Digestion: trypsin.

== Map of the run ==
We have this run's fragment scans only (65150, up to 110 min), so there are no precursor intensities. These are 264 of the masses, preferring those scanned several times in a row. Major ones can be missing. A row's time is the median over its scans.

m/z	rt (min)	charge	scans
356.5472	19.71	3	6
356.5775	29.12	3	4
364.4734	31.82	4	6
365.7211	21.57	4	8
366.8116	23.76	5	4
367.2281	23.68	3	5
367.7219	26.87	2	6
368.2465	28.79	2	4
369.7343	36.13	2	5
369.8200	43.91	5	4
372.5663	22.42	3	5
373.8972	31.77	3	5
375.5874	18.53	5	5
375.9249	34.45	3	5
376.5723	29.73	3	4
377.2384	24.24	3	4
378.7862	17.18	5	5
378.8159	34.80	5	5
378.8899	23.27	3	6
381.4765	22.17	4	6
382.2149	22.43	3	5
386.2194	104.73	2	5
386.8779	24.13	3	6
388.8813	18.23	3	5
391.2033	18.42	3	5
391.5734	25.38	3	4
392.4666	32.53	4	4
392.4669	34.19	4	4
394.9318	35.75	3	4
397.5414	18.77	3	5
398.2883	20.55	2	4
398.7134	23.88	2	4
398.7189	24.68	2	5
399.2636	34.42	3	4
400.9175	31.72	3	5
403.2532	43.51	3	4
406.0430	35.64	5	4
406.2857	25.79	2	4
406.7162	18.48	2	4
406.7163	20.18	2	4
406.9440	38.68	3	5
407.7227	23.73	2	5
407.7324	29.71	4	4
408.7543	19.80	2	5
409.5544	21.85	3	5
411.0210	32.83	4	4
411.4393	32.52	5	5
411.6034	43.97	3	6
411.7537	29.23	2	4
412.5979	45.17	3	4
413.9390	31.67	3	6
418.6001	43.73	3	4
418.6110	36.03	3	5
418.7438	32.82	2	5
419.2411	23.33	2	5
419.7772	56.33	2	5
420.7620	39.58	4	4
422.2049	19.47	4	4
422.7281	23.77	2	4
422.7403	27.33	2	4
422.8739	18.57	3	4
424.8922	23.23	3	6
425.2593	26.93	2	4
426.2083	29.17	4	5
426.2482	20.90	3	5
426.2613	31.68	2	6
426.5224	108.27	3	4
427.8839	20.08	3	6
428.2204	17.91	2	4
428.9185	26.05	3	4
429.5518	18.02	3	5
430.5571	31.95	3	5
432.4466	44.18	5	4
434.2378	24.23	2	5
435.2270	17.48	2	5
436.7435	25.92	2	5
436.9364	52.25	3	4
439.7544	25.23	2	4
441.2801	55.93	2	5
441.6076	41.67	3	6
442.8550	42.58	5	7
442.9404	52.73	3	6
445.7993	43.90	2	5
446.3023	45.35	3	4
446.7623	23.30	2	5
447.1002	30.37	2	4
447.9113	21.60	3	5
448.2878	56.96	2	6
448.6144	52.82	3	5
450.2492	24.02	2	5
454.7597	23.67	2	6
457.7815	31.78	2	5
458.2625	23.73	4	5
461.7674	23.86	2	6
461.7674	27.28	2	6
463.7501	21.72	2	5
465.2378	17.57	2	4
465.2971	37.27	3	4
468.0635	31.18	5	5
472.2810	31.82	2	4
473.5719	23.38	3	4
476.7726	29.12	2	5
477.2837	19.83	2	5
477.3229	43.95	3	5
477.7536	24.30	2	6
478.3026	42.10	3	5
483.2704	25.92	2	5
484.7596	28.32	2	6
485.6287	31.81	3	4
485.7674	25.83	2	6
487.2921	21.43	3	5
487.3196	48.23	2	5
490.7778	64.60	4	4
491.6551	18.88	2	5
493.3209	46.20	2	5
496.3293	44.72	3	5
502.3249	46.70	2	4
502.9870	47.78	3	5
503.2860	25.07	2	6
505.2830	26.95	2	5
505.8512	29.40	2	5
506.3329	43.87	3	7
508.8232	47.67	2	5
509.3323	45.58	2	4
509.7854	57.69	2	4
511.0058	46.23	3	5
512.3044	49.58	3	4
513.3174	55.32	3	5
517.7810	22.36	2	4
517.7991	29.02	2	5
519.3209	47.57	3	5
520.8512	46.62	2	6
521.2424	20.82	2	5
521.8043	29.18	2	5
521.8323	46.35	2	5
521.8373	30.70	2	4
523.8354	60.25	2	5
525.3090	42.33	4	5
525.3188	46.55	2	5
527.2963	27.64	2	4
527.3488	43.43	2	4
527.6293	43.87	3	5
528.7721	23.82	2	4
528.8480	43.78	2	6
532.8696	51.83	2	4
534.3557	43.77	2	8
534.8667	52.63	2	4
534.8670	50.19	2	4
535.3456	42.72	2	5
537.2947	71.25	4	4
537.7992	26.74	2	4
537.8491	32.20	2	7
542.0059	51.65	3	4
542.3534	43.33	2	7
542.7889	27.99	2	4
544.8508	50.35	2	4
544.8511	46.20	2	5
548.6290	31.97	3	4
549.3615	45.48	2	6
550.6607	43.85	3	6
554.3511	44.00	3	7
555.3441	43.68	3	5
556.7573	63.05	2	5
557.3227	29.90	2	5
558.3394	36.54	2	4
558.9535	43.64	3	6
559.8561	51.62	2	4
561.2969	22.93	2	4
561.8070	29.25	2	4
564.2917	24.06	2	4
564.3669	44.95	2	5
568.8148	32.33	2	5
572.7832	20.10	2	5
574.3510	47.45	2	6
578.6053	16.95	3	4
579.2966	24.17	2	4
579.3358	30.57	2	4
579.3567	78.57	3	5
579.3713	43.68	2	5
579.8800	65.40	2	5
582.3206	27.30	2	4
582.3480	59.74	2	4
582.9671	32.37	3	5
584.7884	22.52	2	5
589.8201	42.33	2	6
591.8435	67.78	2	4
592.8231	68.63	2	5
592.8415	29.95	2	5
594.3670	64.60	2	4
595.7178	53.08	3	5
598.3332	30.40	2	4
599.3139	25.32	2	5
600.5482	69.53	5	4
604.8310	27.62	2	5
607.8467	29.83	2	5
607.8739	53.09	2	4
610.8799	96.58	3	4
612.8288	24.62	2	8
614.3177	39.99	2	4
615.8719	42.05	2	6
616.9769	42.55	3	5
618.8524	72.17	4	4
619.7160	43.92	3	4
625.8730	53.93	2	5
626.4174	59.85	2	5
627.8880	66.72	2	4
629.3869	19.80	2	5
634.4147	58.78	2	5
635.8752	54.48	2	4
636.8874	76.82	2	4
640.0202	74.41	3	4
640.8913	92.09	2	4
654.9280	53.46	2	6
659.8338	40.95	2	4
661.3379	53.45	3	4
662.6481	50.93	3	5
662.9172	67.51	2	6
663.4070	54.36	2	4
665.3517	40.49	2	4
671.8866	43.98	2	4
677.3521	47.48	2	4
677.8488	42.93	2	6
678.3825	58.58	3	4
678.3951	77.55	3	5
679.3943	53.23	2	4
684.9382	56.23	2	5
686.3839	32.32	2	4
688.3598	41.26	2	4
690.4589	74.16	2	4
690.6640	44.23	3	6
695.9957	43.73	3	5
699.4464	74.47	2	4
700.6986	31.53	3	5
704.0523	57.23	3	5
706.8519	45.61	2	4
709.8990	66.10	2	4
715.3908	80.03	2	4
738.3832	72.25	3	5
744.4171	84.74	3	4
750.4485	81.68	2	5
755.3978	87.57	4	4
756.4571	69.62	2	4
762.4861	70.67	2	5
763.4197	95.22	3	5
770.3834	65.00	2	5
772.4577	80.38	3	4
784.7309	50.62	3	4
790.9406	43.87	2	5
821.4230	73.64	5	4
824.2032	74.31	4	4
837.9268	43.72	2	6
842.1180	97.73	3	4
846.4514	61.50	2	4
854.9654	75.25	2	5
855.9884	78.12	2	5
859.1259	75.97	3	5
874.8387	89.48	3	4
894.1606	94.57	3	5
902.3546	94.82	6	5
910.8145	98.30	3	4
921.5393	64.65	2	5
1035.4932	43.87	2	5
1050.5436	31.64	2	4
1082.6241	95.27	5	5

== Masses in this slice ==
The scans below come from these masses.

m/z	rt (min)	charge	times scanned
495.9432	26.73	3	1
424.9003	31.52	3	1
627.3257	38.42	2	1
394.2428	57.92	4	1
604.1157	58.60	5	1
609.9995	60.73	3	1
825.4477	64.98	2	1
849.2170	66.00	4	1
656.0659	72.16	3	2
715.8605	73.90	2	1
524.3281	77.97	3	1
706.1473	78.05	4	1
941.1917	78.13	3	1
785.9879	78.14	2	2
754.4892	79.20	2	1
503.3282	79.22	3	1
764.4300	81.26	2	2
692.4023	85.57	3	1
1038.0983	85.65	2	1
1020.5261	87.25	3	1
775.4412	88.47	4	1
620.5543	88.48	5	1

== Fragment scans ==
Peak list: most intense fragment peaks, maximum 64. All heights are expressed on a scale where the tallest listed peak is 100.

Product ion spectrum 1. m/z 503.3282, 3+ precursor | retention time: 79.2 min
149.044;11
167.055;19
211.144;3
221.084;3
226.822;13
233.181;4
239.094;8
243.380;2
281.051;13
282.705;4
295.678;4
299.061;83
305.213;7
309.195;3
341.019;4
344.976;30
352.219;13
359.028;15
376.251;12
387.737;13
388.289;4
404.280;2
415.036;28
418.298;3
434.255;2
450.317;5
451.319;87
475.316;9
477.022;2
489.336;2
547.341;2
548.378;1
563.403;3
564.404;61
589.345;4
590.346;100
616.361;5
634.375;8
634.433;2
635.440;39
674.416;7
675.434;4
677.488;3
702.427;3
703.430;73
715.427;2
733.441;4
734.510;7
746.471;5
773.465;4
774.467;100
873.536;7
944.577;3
Annotation:
y(1) +K(tmtpro)	451.32
y(2) +L	564.40
y(2)++	282.71
y(3) +A	635.44
y(4) +V	734.51
b(1) +(tmtpro)-A	376.25
b(2) +V	475.32
b(3) +D	590.35
b(4) +L	703.43
b(5) +A	774.47
b(6) +V	873.54
b(7) +A	944.58
a(4)	675.43
a(5)	746.47
whole tag	305.21
Best candidate: (tmtpro)-AVDLAVALK(tmtpro)
P(correct): 99%

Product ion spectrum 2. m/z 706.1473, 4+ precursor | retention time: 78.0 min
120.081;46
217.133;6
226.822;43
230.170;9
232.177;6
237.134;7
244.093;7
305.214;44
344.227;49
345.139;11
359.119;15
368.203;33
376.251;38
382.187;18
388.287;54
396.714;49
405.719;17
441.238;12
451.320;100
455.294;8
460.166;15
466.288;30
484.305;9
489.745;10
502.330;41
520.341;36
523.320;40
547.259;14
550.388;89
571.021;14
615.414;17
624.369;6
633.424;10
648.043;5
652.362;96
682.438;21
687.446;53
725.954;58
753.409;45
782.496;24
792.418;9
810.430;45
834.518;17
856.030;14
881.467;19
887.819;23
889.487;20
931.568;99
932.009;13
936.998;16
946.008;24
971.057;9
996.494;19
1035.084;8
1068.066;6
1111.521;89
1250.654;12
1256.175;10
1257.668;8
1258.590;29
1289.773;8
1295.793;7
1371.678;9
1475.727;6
Annotation:
y(1) +K(tmtpro)	451.32
y(2) +V	550.39
y(3) +H	687.45
y(3)++	344.23
y(4) +F	834.52
y(5) +P	931.57
y(5)++	466.29
y(6)++ +K(tmtpro)	682.44
y(6)+++	455.29
y(7)++ +S	725.95
y(7)+++	484.31
y(8)++ +I	782.50
y(9)++ +F	856.03
y(9)+++	571.02
y(11)++ +DD	971.06
y(13)++ +GA	1035.08
b(1) +(tmtpro)-A	376.25
b(2) +F	523.32
b(3) +E	652.36
b(4) +T	753.41
b(5) +G	810.43
b(6) +A	881.47
b(7) +D	996.49
b(8) +D	1111.52
b(9) +F	1258.59
b(10) +I	1371.68
b(12)++ +SK(tmtpro)	946.01
b(14)++ +PF	1068.07
b(5)-H2O	792.42
b(12)-H2O++	937.00
a(3)	624.37
internal HV	237.13
internal GAD	244.09
internal TGAD	345.14
internal GADD	359.12
internal PFH	382.19
internal SK(tmtpro)-H2O	502.33
internal SK(tmtpro)	520.34
internal ISK(tmtpro)-H2O	615.41
internal ISK(tmtpro)	633.42
F immonium	120.08
whole tag	305.21
Best candidate: (tmtpro)-AFETGADDFISK(tmtpro)PFHVK(tmtpro)
P(correct): 99%

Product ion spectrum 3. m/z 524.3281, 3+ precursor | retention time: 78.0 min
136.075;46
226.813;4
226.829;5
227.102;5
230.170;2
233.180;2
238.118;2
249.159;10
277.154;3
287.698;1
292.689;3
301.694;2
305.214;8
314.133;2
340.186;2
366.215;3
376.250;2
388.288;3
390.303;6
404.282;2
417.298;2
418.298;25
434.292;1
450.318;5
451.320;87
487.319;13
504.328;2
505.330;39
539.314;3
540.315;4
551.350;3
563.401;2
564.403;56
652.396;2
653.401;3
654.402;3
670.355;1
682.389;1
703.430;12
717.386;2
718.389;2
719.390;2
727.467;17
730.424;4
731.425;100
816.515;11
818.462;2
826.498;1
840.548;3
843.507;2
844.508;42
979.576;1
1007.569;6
Annotation:
y(1) +K(tmtpro)	451.32
y(2) +L	564.40
y(3) +Y	727.47
y(4) +L	840.55
b(1) +(tmtpro)-I	418.30
b(2) +S	505.33
b(4) +PE	731.43
b(5) +L	844.51
b(6) +Y	1007.57
y(1)-NH3	434.29
b(2)-H2O	487.32
b(5)-H2O	826.50
a(1)	390.30
a(4)	703.43
a(5)	816.52
a(6)	979.58
internal PE	227.10
internal LY-CO	249.16
internal LY	277.15
internal SPE	314.13
internal PEL	340.19
Y immonium	136.08
whole tag	305.21
Best candidate: (tmtpro)-ISPELYLK(tmtpro)
P(correct): 99%

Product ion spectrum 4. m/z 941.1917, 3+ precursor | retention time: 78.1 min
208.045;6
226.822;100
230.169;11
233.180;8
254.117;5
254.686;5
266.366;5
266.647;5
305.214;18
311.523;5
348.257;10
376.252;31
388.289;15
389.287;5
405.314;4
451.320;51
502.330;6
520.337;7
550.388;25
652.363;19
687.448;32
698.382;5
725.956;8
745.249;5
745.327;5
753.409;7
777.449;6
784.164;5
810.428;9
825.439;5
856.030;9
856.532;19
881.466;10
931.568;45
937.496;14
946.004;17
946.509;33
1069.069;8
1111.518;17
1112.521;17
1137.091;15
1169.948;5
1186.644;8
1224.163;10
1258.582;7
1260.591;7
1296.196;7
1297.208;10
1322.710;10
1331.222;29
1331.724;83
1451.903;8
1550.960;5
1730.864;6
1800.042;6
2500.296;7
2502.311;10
The same neutral mass as scan 2, in a different charge state and at about the same time. Recurring here: that scan's b(9), b(12)++, y(1), y(2), y(3), y(5), y(7)++ and y(9)++.
Annotation:
y(1) +K(tmtpro)	451.32
y(2) +V	550.39
y(3) +H	687.45
y(5) +PF	931.57
y(7)++ +SK(tmtpro)	725.96
y(9)++ +FI	856.03
b(1) +(tmtpro)-A	376.25
b(3) +FE	652.36
b(4) +T	753.41
b(5) +G	810.43
b(6) +A	881.47
b(8) +DD	1111.52
b(9) +F	1258.58
b(12)++ +ISK(tmtpro)	946.00
b(12)-NH3++	937.50
a(1)	348.26
whole tag	305.21
b(12)++ M+1	946.51
b(8) M+1	1112.52
Best candidate: (tmtpro)-AFETGADDFISK(tmtpro)PFHVK(tmtpro)
P(correct): 99%

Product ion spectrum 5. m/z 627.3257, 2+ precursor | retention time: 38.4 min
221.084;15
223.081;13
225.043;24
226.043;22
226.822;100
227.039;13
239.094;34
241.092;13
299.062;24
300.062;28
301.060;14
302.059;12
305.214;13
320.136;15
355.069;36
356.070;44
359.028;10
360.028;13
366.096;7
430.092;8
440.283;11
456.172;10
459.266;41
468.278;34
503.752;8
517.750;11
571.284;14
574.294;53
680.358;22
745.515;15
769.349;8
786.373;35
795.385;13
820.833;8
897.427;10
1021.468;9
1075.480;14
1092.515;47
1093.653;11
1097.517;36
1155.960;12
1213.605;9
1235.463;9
Annotation:
y(4)	459.27
y(5) +D	574.29
y(7) +PN(deam)	786.37
b(1) +(tmtpro)-Y	468.28
b(3) +PN(deam)	680.36
b(4) +D	795.39
y(7)-NH3	769.35
a(1)	440.28
internal PN(deam)DQ	456.17
whole tag	305.21
Best candidate: (tmtpro)-YPN(deam)DQVGR
P(correct): 40%
Next best: another sequence or form [60%]

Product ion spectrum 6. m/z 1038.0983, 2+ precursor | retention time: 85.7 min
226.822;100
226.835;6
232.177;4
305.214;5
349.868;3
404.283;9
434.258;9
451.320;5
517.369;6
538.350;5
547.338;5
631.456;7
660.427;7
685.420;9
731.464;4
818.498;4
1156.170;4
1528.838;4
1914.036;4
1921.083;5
Annotation:
y(1) +K(tmtpro)	451.32
y(2) +S	538.35
y(3) +F	685.42
y(12)	1528.84
b(1) +(tmtpro)-E	434.26
b(2) +I	547.34
b(3) +I	660.43
b(4) +A	731.46
b(5) +S	818.50
whole tag	305.21
Best candidate: (tmtpro)-EIIASITGDSVFSK(tmtpro)
P(correct): 99%

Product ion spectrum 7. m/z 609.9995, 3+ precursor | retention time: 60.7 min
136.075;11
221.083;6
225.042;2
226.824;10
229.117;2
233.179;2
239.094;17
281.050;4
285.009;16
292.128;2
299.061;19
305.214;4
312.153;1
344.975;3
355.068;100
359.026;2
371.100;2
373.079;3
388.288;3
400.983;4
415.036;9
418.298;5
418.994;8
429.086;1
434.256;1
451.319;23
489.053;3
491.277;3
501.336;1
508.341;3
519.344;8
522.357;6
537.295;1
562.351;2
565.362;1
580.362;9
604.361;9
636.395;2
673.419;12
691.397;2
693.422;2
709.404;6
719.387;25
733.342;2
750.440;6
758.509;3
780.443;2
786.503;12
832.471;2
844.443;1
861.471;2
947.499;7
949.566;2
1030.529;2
Annotation:
y(1) +K(tmtpro)	451.32
y(2) +E	580.36
y(3) +E	709.40
y(4) +A	780.44
b(1) +(tmtpro)-E	434.26
b(2) +G	491.28
b(3) +L	604.36
b(4) +D	719.39
b(5) +L	832.47
b(6) +D	947.50
y(2)-H2O	562.35
y(3)-H2O	691.40
b(7)-H2O	1030.53
whole tag	305.21
Best candidate: (tmtpro)-EGLDLDTAEEK(tmtpro)
P(correct): 99%
Likely interfering peptide: (tmtpro)-LTPGIYQGGNAK(tmtpro)/3 at m/z 609.69, with b(2) 519.34, y(2) 522.36, y(3) 636.40, b(4) 673.42, y(4) 693.42, y(5) 750.44, b(5) 786.50, b(6) 949.57

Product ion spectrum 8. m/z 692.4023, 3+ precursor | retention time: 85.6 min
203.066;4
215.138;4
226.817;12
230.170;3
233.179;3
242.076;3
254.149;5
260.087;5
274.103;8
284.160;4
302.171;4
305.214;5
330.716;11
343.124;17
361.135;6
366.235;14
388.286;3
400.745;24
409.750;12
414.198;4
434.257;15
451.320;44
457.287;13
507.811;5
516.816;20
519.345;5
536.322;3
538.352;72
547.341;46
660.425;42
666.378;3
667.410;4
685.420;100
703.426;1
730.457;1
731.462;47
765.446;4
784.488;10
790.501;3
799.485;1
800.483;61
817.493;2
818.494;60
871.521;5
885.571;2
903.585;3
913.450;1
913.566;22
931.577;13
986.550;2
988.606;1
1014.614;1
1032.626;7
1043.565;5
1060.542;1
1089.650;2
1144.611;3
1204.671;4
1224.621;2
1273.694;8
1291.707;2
The same neutral mass as scan 6, at another charge and at about the same time. The peaks in common include that scan's b(1), b(2), b(3), b(4), b(5), y(1), y(2) and y(3).
Annotation:
y(1) +K(tmtpro)	451.32
y(2) +S	538.35
y(3) +F	685.42
y(4) +V	784.49
y(5) +S	871.52
y(6) +D	986.55
y(7) +G	1043.57
y(8) +T	1144.61
b(1) +(tmtpro)-E	434.26
b(2) +I	547.34
b(3) +I	660.43
b(4) +A	731.46
b(5) +S	818.49
b(6) +I	931.58
b(7) +T	1032.63
b(8) +G	1089.65
b(9) +D	1204.67
b(10) +S	1291.71
y(3)-H2O	667.41
b(5)-H2O	800.48
b(6)-H2O	913.57
b(7)-H2O	1014.61
b(10)-H2O	1273.69
a(2)	519.35
a(5)	790.50
a(6)	903.59
internal DS	203.07
internal IT	215.14
internal GDS-H2O	242.08
internal GDS	260.09
internal TGD	274.10
internal SIT-H2O	284.16
internal SIT	302.17
internal TGDS	361.14
whole tag	305.21
Best candidate: (tmtpro)-EIIASITGDSVFSK(tmtpro)
P(correct): 99%

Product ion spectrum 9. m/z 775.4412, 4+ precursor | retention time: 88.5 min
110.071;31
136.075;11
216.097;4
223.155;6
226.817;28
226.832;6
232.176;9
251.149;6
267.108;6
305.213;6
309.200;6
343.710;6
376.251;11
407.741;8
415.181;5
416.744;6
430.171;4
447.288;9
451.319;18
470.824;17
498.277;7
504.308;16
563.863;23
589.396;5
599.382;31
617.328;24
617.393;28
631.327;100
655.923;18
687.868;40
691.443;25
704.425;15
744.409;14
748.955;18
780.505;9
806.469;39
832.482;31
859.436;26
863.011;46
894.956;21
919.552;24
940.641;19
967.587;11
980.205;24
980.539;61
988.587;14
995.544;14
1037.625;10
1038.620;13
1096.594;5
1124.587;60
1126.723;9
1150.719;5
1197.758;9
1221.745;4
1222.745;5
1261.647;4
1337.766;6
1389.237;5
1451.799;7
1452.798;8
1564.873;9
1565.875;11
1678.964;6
Annotation:
y(1) +K(tmtpro)	451.32
y(3) +GK(tmtpro)	940.64
y(3)++	470.82
y(4) +W	1126.72
y(4)++	563.86
y(5) +A	1197.76
y(5)++	599.38
y(6)++ +I	655.92
y(7)++ +A	691.44
y(8)++ +D	748.96
y(9)++ +D	806.47
y(10)++ +I	863.01
y(11)++ +L	919.55
b(1) +(tmtpro)-A	376.25
b(2) +A	447.29
b(3) +G	504.31
b(4) +L	617.39
b(5) +S	704.43
b(6) +Q	832.48
b(7) +Y	995.54
b(8) +E	1124.59
b(9) +H	1261.65
b(9)++	631.33
b(10)++ +L	687.87
b(11)++ +I	744.41
b(13)++ +DD	859.44
b(14)++ +A	894.96
a(4)	589.40
a(8)	1096.59
internal SQ	216.10
internal HL-CO	223.16
internal HL	251.15
internal EH	267.11
internal IDDA	415.18
internal YEH	430.17
H immonium	110.07
Y immonium	136.08
whole tag	305.21
Best candidate: (tmtpro)-AAGLSQYEHLIDDAIAWGK(tmtpro)K(tmtpro)
P(correct): 99%

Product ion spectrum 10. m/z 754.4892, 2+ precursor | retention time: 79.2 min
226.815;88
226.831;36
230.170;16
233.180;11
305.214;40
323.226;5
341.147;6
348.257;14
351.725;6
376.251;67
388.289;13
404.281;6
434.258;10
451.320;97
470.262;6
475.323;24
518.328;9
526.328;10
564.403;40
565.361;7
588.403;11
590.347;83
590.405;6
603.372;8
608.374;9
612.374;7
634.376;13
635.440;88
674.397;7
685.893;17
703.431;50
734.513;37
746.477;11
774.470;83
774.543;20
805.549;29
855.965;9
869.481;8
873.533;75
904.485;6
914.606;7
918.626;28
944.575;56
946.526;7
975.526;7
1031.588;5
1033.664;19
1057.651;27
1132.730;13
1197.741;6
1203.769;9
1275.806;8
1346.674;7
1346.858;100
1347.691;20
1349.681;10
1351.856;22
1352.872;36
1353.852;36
Same neutral mass as scan 1, in a different charge state and at about the same time. Recurring here: scan 1's b(4), b(5), b(6), b(7), y(1), y(2), y(3) and y(4).
Annotation:
y(1) +K(tmtpro)	451.32
y(2) +L	564.40
y(3) +A	635.44
y(4) +V	734.51
y(5) +A	805.55
y(6) +L	918.63
y(7) +D	1033.66
y(8) +V	1132.73
b(1) +(tmtpro)-A	376.25
b(2) +V	475.32
b(3) +D	590.35
b(4) +L	703.43
b(5) +A	774.47
b(6) +V	873.53
b(7) +A	944.58
b(8) +L	1057.65
a(1)	348.26
a(5)	746.48
whole tag	305.21
Best candidate: (tmtpro)-AVDLAVALK(tmtpro)
P(correct): 99%

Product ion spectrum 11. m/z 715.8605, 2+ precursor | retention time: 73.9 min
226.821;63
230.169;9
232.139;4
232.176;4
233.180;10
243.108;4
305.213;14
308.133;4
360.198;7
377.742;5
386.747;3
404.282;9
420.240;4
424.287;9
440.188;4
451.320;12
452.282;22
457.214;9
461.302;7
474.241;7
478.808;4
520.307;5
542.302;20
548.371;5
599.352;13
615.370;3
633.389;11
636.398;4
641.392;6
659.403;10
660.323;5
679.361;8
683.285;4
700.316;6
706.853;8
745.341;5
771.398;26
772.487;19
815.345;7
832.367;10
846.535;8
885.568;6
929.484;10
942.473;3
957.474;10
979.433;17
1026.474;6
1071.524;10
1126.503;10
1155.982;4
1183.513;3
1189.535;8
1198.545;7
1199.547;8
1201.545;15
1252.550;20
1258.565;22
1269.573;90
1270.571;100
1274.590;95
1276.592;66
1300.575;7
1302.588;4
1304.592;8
Annotation:
y(2) +GR	232.14
y(3) +Q	360.20
y(4) +N	474.24
y(5) +W	660.32
y(7) +DG	832.37
y(8) +F	979.43
b(1) +(tmtpro)-F	452.28
b(2) +F	599.35
b(4) +DG	771.40
b(5) +W	957.47
b(6) +N	1071.52
y(4)-NH3	457.21
y(6)-NH3	700.32
y(7)-NH3	815.35
a(1)	424.29
a(5)	929.48
prec-H2O++	706.85
whole tag	305.21
Best candidate: (tmtpro)-FFDGWNQGR
P(correct): 99%

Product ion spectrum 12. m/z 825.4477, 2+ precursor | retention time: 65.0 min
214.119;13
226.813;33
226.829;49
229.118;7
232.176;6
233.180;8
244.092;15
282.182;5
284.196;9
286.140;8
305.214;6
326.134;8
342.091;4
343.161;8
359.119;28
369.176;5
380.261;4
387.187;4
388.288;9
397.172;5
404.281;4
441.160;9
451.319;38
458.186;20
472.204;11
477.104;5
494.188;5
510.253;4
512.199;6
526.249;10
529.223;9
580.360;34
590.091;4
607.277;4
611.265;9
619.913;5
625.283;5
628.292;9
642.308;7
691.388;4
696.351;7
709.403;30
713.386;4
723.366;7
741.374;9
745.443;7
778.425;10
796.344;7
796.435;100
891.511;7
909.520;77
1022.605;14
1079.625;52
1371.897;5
Annotation:
y(1) +K(tmtpro)	451.32
y(2) +E	580.36
y(3) +E	709.40
y(4) +S	796.44
y(5) +L	909.52
y(6) +L	1022.61
y(7) +G	1079.63
b(2) +VN	214.12
b(3) +E	343.16
b(4) +D	458.19
b(6) +LG	628.29
b(7) +L	741.37
y(3)-H2O	691.39
y(4)-H2O	778.43
y(5)-H2O	891.51
b(3)-NH3	326.13
b(4)-NH3	441.16
b(6)-NH3	611.27
b(7)-H2O	723.37
a(7)	713.39
internal DL	229.12
internal NE	244.09
internal LGL	284.20
internal DLG	286.14
internal NED	359.12
internal NEDL	472.20
whole tag	305.21
Best candidate: VNEDLGLLSEEK(tmtpro)
P(correct): 99%

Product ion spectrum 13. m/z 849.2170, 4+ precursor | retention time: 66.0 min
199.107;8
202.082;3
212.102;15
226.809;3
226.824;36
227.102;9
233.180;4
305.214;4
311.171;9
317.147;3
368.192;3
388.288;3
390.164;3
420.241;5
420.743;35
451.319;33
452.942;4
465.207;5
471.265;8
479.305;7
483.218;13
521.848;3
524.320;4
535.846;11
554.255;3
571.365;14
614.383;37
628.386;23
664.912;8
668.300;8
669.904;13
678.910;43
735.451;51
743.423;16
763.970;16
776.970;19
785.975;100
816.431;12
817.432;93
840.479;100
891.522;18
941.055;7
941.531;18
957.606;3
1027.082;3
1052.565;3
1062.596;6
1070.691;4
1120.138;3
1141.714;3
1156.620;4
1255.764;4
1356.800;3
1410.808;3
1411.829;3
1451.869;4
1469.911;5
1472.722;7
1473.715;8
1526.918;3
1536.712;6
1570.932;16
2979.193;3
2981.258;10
Annotation:
y(1) +K(tmtpro)	451.32
y(2) +Y	614.38
y(3) +E	743.42
y(4) +P	840.48
y(4)++	420.74
y(5) +T	941.53
y(5)++	471.27
y(7) +SQ	1156.62
b(3) +(tmtpro)-K(tmtpro)GY	957.61
b(3)++	479.31
b(4) +I	1070.69
b(4)++	535.85
b(5) +A	1141.71
b(5)++	571.37
b(6) +N	1255.76
b(6)++	628.39
b(7) +T	1356.80
b(7)++	678.91
b(8) +L	1469.91
b(8)++	735.45
b(9) +T	1570.93
b(9)++	785.98
b(11)++ +PN	891.52
b(12)++ +V	941.06
b(14)++ +GD	1027.08
b(15)++ +A	1062.60
y(6)-NH3	1052.57
b(7)-H2O++	669.90
b(8)-H2O	1451.87
b(9)-H2O++	776.97
internal TP	199.11
internal NS	202.08
internal PN	212.10
internal PE	227.10
internal PNV	311.17
internal SQT	317.15
internal PNVG	368.19
internal PEY	390.16
internal PNVGD	483.22
internal PNVGDA	554.26
whole tag	305.21
Best candidate: (tmtpro)-K(tmtpro)GYIANTLTPNVGDANSQTPEYK(tmtpro)
P(correct): 99%

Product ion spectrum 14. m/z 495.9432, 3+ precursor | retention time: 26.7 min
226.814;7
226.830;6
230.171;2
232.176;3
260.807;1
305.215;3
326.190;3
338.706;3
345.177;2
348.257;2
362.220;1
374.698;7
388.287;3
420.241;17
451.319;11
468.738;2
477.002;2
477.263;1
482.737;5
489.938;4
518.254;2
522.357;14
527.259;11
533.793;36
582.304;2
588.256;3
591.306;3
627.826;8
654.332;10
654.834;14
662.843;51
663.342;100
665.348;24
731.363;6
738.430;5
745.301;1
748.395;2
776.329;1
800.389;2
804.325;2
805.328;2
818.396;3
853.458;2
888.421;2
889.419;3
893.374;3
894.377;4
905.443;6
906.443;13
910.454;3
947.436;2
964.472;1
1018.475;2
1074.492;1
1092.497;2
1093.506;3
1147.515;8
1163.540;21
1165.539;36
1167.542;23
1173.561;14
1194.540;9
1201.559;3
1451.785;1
Annotation:
y(1) +K(tmtpro)	451.32
y(2) +A	522.36
y(4) +SE	738.43
y(5) +D	853.46
y(7)++ +GR	533.79
b(1) +(tmtpro)-N(deam)	420.24
b(2) +G	477.26
b(4) +RD	748.40
b(4)++	374.70
b(6) +SE	964.47
b(6)++	482.74
b(7)++ +A	518.25
b(4)-NH3	731.36
b(5)-NH3	818.40
b(6)-NH3	947.44
b(7)-NH3	1018.48
prec-H2O+++	489.94
whole tag	305.22
Best candidate: (tmtpro)-N(deam)GRDSEAK(tmtpro)
P(correct): 99%

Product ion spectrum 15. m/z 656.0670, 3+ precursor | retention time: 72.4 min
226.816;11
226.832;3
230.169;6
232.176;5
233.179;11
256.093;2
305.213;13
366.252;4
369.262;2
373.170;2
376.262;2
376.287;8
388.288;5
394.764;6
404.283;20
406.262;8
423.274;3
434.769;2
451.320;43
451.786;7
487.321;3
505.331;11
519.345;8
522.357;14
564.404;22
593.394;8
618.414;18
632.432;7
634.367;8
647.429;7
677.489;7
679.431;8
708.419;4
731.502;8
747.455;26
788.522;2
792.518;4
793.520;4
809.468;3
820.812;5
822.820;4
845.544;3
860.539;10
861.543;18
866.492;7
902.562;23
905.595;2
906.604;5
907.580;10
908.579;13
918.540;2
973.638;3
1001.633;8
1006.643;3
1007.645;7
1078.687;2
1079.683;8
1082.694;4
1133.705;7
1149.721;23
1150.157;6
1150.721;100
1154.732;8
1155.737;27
Annotation:
y(1) +K(tmtpro)	451.32
y(2) +A	522.36
y(3) +A	593.39
y(4) +N(deam)	708.42
y(5) +T	809.47
y(6) +G	866.49
b(1) +(tmtpro)-V	404.28
b(2) +T	505.33
b(3) +I	618.41
b(4) +I	731.50
b(5) +G	788.52
b(6) +G	845.54
b(7) +G	902.56
b(8) +V	1001.63
b(2)-H2O	487.32
b(9)-H2O	1082.69
a(1)	376.29
a(8)	973.64
internal VGTN(deam)	373.17
whole tag	305.21
Best candidate: (tmtpro)-VTIIGGGVVGTN(deam)AAK(tmtpro)
P(correct): 99%

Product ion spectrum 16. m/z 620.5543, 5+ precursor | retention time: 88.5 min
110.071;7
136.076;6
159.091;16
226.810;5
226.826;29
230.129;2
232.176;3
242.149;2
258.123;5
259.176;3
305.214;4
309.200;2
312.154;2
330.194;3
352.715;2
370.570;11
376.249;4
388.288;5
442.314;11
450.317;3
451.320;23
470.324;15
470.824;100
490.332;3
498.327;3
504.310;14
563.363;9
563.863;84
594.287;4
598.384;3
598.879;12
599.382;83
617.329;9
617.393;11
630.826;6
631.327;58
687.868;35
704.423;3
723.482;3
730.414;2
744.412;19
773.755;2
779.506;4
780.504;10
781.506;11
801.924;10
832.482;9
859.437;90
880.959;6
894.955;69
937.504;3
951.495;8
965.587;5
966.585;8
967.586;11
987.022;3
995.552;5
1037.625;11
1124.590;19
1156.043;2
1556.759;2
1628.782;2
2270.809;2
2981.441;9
The same neutral mass as scan 9, at another charge and at about the same time. The peaks in common include scan 9's b(10)++, b(11)++, b(13)++, b(14)++, y(1), y(3)++, y(4)++ and y(5)++.
Annotation:
y(1) +K(tmtpro)	451.32
y(2)++ +K(tmtpro)	442.31
y(3)++ +G	470.82
y(4)++ +W	563.86
y(5)++ +A	599.38
b(1) +(tmtpro)-A	376.25
b(3) +AG	504.31
b(4) +L	617.39
b(5) +S	704.42
b(6) +Q	832.48
b(7) +Y	995.55
b(8) +E	1124.59
b(9)++ +H	631.33
b(10)++ +L	687.87
b(11)++ +I	744.41
b(12)++ +D	801.92
b(13)++ +D	859.44
b(14)++ +A	894.96
b(15)++ +I	951.50
b(16)++ +A	987.02
internal AW-CO	230.13
internal AGL	242.15
internal AW	258.12
internal GK(tmtpro)	490.33
H immonium	110.07
Y immonium	136.08
W immonium	159.09
whole tag	305.21
Best candidate: (tmtpro)-AAGLSQYEHLIDDAIAWGK(tmtpro)K(tmtpro)
P(correct): 99%

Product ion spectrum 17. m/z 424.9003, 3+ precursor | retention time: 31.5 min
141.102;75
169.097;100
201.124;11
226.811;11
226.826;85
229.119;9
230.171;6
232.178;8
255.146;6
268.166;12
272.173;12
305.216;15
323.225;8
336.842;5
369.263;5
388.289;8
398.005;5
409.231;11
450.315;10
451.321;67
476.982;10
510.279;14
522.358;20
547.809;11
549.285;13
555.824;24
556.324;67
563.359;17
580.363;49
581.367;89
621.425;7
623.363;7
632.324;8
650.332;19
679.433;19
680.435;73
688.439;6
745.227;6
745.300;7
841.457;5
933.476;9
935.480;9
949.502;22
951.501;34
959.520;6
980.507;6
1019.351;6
Annotation:
y(2) +PR	272.17
y(3) +H	409.23
y(4) +T	510.28
y(5) +L	623.36
b(2) +(tmtpro)-DE	549.29
b(3) +T	650.33
y(2)-NH3	255.15
b(3)-H2O	632.32
whole tag	305.22
Best candidate: (tmtpro)-DETLTHPR
P(correct): 90%

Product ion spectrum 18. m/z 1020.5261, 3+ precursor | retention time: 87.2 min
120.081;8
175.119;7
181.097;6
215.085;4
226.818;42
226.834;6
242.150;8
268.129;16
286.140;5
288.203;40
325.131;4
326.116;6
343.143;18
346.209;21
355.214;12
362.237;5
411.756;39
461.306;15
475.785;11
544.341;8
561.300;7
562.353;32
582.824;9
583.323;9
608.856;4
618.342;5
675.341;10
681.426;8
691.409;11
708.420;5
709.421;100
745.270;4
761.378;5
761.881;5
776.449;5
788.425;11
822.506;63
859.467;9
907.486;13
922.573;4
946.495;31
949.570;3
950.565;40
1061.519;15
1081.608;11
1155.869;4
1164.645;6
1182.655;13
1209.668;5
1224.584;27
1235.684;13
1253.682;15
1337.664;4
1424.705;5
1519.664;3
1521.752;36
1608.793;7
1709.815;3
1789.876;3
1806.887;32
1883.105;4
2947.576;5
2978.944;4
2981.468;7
Annotation:
y(1) +R	175.12
y(2) +I	288.20
y(5) +ASD	561.30
y(6) +N	675.34
y(7) +L	788.43
y(8) +A	859.47
y(9) +S	946.50
y(10) +D	1061.52
y(11) +Y	1224.58
y(12) +I	1337.66
y(13) +S	1424.71
y(14) +P	1521.75
y(14)++	761.38
y(15) +S	1608.79
y(16) +T	1709.82
y(17) +P	1806.89
b(1) +(tmtpro)-G	362.24
b(2) +V	461.31
b(3) +T	562.35
b(4) +F	709.42
b(5) +L	822.51
b(6) +Q	950.57
b(7) +M	1081.61
b(8) +T	1182.66
b(9) +A	1253.68
y(17)-NH3	1789.88
b(3)-H2O	544.34
b(4)-H2O	691.41
b(8)-H2O	1164.65
b(9)-H2O	1235.68
a(4)	681.43
a(6)	922.57
internal LQ	242.15
internal PTS-H2O	268.13
internal PTS	286.14
F immonium	120.08
y(14)++ M+1	761.88
Best candidate: (tmtpro)-GVTFLQMTAPTSPSIYDSALNASDIR
P(correct): 99%

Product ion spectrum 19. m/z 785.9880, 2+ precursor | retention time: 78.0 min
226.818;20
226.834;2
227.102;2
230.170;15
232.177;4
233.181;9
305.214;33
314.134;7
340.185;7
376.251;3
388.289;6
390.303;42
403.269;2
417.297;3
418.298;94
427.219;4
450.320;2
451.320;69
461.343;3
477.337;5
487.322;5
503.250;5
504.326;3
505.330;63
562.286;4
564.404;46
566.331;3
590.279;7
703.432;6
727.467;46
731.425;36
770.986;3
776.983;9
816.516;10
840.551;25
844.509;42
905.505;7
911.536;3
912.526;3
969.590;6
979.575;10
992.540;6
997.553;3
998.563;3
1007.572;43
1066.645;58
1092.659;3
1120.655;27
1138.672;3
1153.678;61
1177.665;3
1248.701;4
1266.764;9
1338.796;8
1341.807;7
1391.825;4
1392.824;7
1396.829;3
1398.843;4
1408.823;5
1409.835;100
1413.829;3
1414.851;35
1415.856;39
Same neutral mass as scan 3, at another charge and at about the same time. Shared peaks include that scan's b(2), b(4), b(5), b(6), y(1), y(2), y(3) and y(4).
Annotation:
y(1) +K(tmtpro)	451.32
y(2) +L	564.40
y(3) +Y	727.47
y(4) +L	840.55
y(5) +E	969.59
y(6) +P	1066.65
y(7) +S	1153.68
b(1) +(tmtpro)-I	418.30
b(2) +S	505.33
b(4) +PE	731.43
b(5) +L	844.51
b(6) +Y	1007.57
b(7) +L	1120.66
b(2)-H2O	487.32
a(1)	390.30
a(2)	477.34
a(4)	703.43
a(5)	816.52
a(6)	979.58
a(7)	1092.66
prec-H2O++	776.98
internal PE	227.10
internal SPE	314.13
internal PEL	340.19
internal SPEL	427.22
internal PELY	503.25
whole tag	305.21
Best candidate: (tmtpro)-ISPELYLK(tmtpro)
P(correct): 99%

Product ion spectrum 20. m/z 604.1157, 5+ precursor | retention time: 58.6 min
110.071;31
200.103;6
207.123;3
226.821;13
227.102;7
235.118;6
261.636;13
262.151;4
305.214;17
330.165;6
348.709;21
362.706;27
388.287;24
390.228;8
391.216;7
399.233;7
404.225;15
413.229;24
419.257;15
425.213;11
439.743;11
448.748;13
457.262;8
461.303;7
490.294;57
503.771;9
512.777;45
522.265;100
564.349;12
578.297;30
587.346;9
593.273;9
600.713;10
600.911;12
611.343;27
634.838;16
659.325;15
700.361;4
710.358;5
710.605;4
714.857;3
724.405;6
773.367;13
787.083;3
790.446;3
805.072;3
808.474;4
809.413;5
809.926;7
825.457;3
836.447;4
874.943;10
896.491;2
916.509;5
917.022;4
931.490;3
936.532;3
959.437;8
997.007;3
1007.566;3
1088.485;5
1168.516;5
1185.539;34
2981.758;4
Annotation:
y(2) +SR	262.15
y(3) +Y	425.21
y(4) +P	522.27
y(4)++	261.64
y(5) +H	659.33
y(5)++	330.17
y(6) +N	773.37
y(7) +W	959.44
y(8) +E	1088.49
y(9) +P	1185.54
y(9)++	593.27
y(11)++ +MK(tmtpro)	874.94
y(12)++ +L	931.49
y(13)++ +M	997.01
b(1) +(tmtpro)-N	419.26
b(2) +A	490.29
b(3) +P	587.35
b(4) +H	724.41
b(4)++	362.71
b(5) +T	825.46
b(5)++	413.23
b(6) +A	896.49
b(6)++	448.75
b(7)++ +Q	512.78
b(8)++ +M	578.30
b(9)++ +L	634.84
b(10)++ +M	700.36
b(11)++ +K(tmtpro)	916.51
b(11)+++	611.34
y(9)-NH3	1168.52
b(5)-H2O++	404.23
b(6)-H2O++	439.74
b(7)-H2O++	503.77
prec-NH3^5	600.71
internal AQ	200.10
internal PH-CO	207.12
internal PE	227.10
internal PH	235.12
internal MK(tmtpro)	564.35
internal MK(tmtpro)PE	790.45
internal MLMK(tmtpro)	808.47
H immonium	110.07
whole tag	305.21
prec-NH3^5 M+1	600.91
Best candidate: (tmtpro)-NAPHTAQMLMK(tmtpro)PEWNHPYSR
P(correct): 99%

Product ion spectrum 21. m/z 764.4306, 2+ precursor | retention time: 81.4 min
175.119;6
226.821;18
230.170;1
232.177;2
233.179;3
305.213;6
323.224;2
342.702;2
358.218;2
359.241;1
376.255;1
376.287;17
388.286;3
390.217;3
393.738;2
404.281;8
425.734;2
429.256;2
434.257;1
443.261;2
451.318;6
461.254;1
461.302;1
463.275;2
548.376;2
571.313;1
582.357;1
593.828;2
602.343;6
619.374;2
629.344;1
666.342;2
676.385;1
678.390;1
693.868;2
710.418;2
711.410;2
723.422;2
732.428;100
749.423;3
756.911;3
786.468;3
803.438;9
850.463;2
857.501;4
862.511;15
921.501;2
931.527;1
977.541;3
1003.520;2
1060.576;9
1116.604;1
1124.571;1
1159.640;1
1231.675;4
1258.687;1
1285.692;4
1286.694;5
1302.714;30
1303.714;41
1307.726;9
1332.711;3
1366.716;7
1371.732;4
Annotation:
y(1) +R	175.12
y(3) +LA	359.24
y(6) +AFT	678.39
y(7) +A	749.42
y(8) +L	862.51
y(9) +D	977.54
y(10) +M(ox)	1124.57
b(1) +(tmtpro)-V	404.28
b(3) +M(ox)D	666.34
b(5) +LA	850.46
b(6) +A	921.50
y(4)-NH3	443.26
y(10)-CH4SO	1060.58
b(3)-CH4SO	602.34
b(5)-CH4SO	786.47
b(6)-CH4SO	857.50
a(1)	376.29
prec-CH4SO++	732.43
whole tag	305.21
Best candidate: (tmtpro)-VM(ox)DLAAFTLAR
P(correct): 99%

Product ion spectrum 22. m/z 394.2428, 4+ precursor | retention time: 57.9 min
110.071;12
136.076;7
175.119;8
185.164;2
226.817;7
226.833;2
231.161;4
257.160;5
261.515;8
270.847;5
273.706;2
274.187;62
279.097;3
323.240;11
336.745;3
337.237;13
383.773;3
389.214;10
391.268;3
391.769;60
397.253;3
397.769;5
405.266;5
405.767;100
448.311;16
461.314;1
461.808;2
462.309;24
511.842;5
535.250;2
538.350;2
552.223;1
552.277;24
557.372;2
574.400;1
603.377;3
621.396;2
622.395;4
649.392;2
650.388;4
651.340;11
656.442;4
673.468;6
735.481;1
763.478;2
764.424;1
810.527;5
Annotation:
y(1) +R	175.12
y(2) +V	274.19
y(3) +D	389.21
y(4) +Y	552.28
y(5) +V	651.34
y(6) +L	764.42
b(1) +(tmtpro)-R	461.31
b(1)++	231.16
b(2) +L	574.40
b(3) +V	673.47
b(3)++	337.24
b(4) +H	810.53
b(4)++	405.77
b(4)+++	270.85
b(5)++ +L	462.31
b(6)++ +V	511.84
y(2)-NH3	257.16
y(4)-NH3	535.25
b(2)-NH3	557.37
b(3)-NH3	656.44
b(4)-NH3++	397.25
internal YD	279.10
H immonium	110.07
Y immonium	136.08
Best candidate: (tmtpro)-RLVHLVYDVR
P(correct): 99%

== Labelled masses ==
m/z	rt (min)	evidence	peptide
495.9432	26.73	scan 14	(tmtpro)-N(deam)GRDSEAK(tmtpro)
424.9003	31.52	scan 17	(tmtpro)-DETLTHPR
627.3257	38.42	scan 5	(tmtpro)-YPN(deam)DQVGR (only a guess)
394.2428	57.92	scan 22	(tmtpro)-RLVHLVYDVR
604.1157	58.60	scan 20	(tmtpro)-NAPHTAQMLMK(tmtpro)PEWNHPYSR
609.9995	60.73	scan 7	(tmtpro)-EGLDLDTAEEK(tmtpro)
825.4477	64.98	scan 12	VNEDLGLLSEEK(tmtpro)
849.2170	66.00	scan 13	(tmtpro)-K(tmtpro)GYIANTLTPNVGDANSQTPEYK(tmtpro)
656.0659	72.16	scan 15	(tmtpro)-VTIIGGGVVGTN(deam)AAK(tmtpro)
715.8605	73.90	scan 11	(tmtpro)-FFDGWNQGR
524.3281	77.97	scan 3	(tmtpro)-ISPELYLK(tmtpro)
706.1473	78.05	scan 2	(tmtpro)-AFETGADDFISK(tmtpro)PFHVK(tmtpro)
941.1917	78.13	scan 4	(tmtpro)-AFETGADDFISK(tmtpro)PFHVK(tmtpro)
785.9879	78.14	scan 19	(tmtpro)-ISPELYLK(tmtpro)
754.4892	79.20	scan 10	(tmtpro)-AVDLAVALK(tmtpro)
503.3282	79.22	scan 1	(tmtpro)-AVDLAVALK(tmtpro)
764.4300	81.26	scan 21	(tmtpro)-VM(ox)DLAAFTLAR
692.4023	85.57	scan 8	(tmtpro)-EIIASITGDSVFSK(tmtpro)
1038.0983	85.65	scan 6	(tmtpro)-EIIASITGDSVFSK(tmtpro)
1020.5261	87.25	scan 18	(tmtpro)-GVTFLQMTAPTSPSIYDSALNASDIR
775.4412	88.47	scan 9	(tmtpro)-AAGLSQYEHLIDDAIAWGK(tmtpro)K(tmtpro)
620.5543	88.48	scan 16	(tmtpro)-AAGLSQYEHLIDDAIAWGK(tmtpro)K(tmtpro)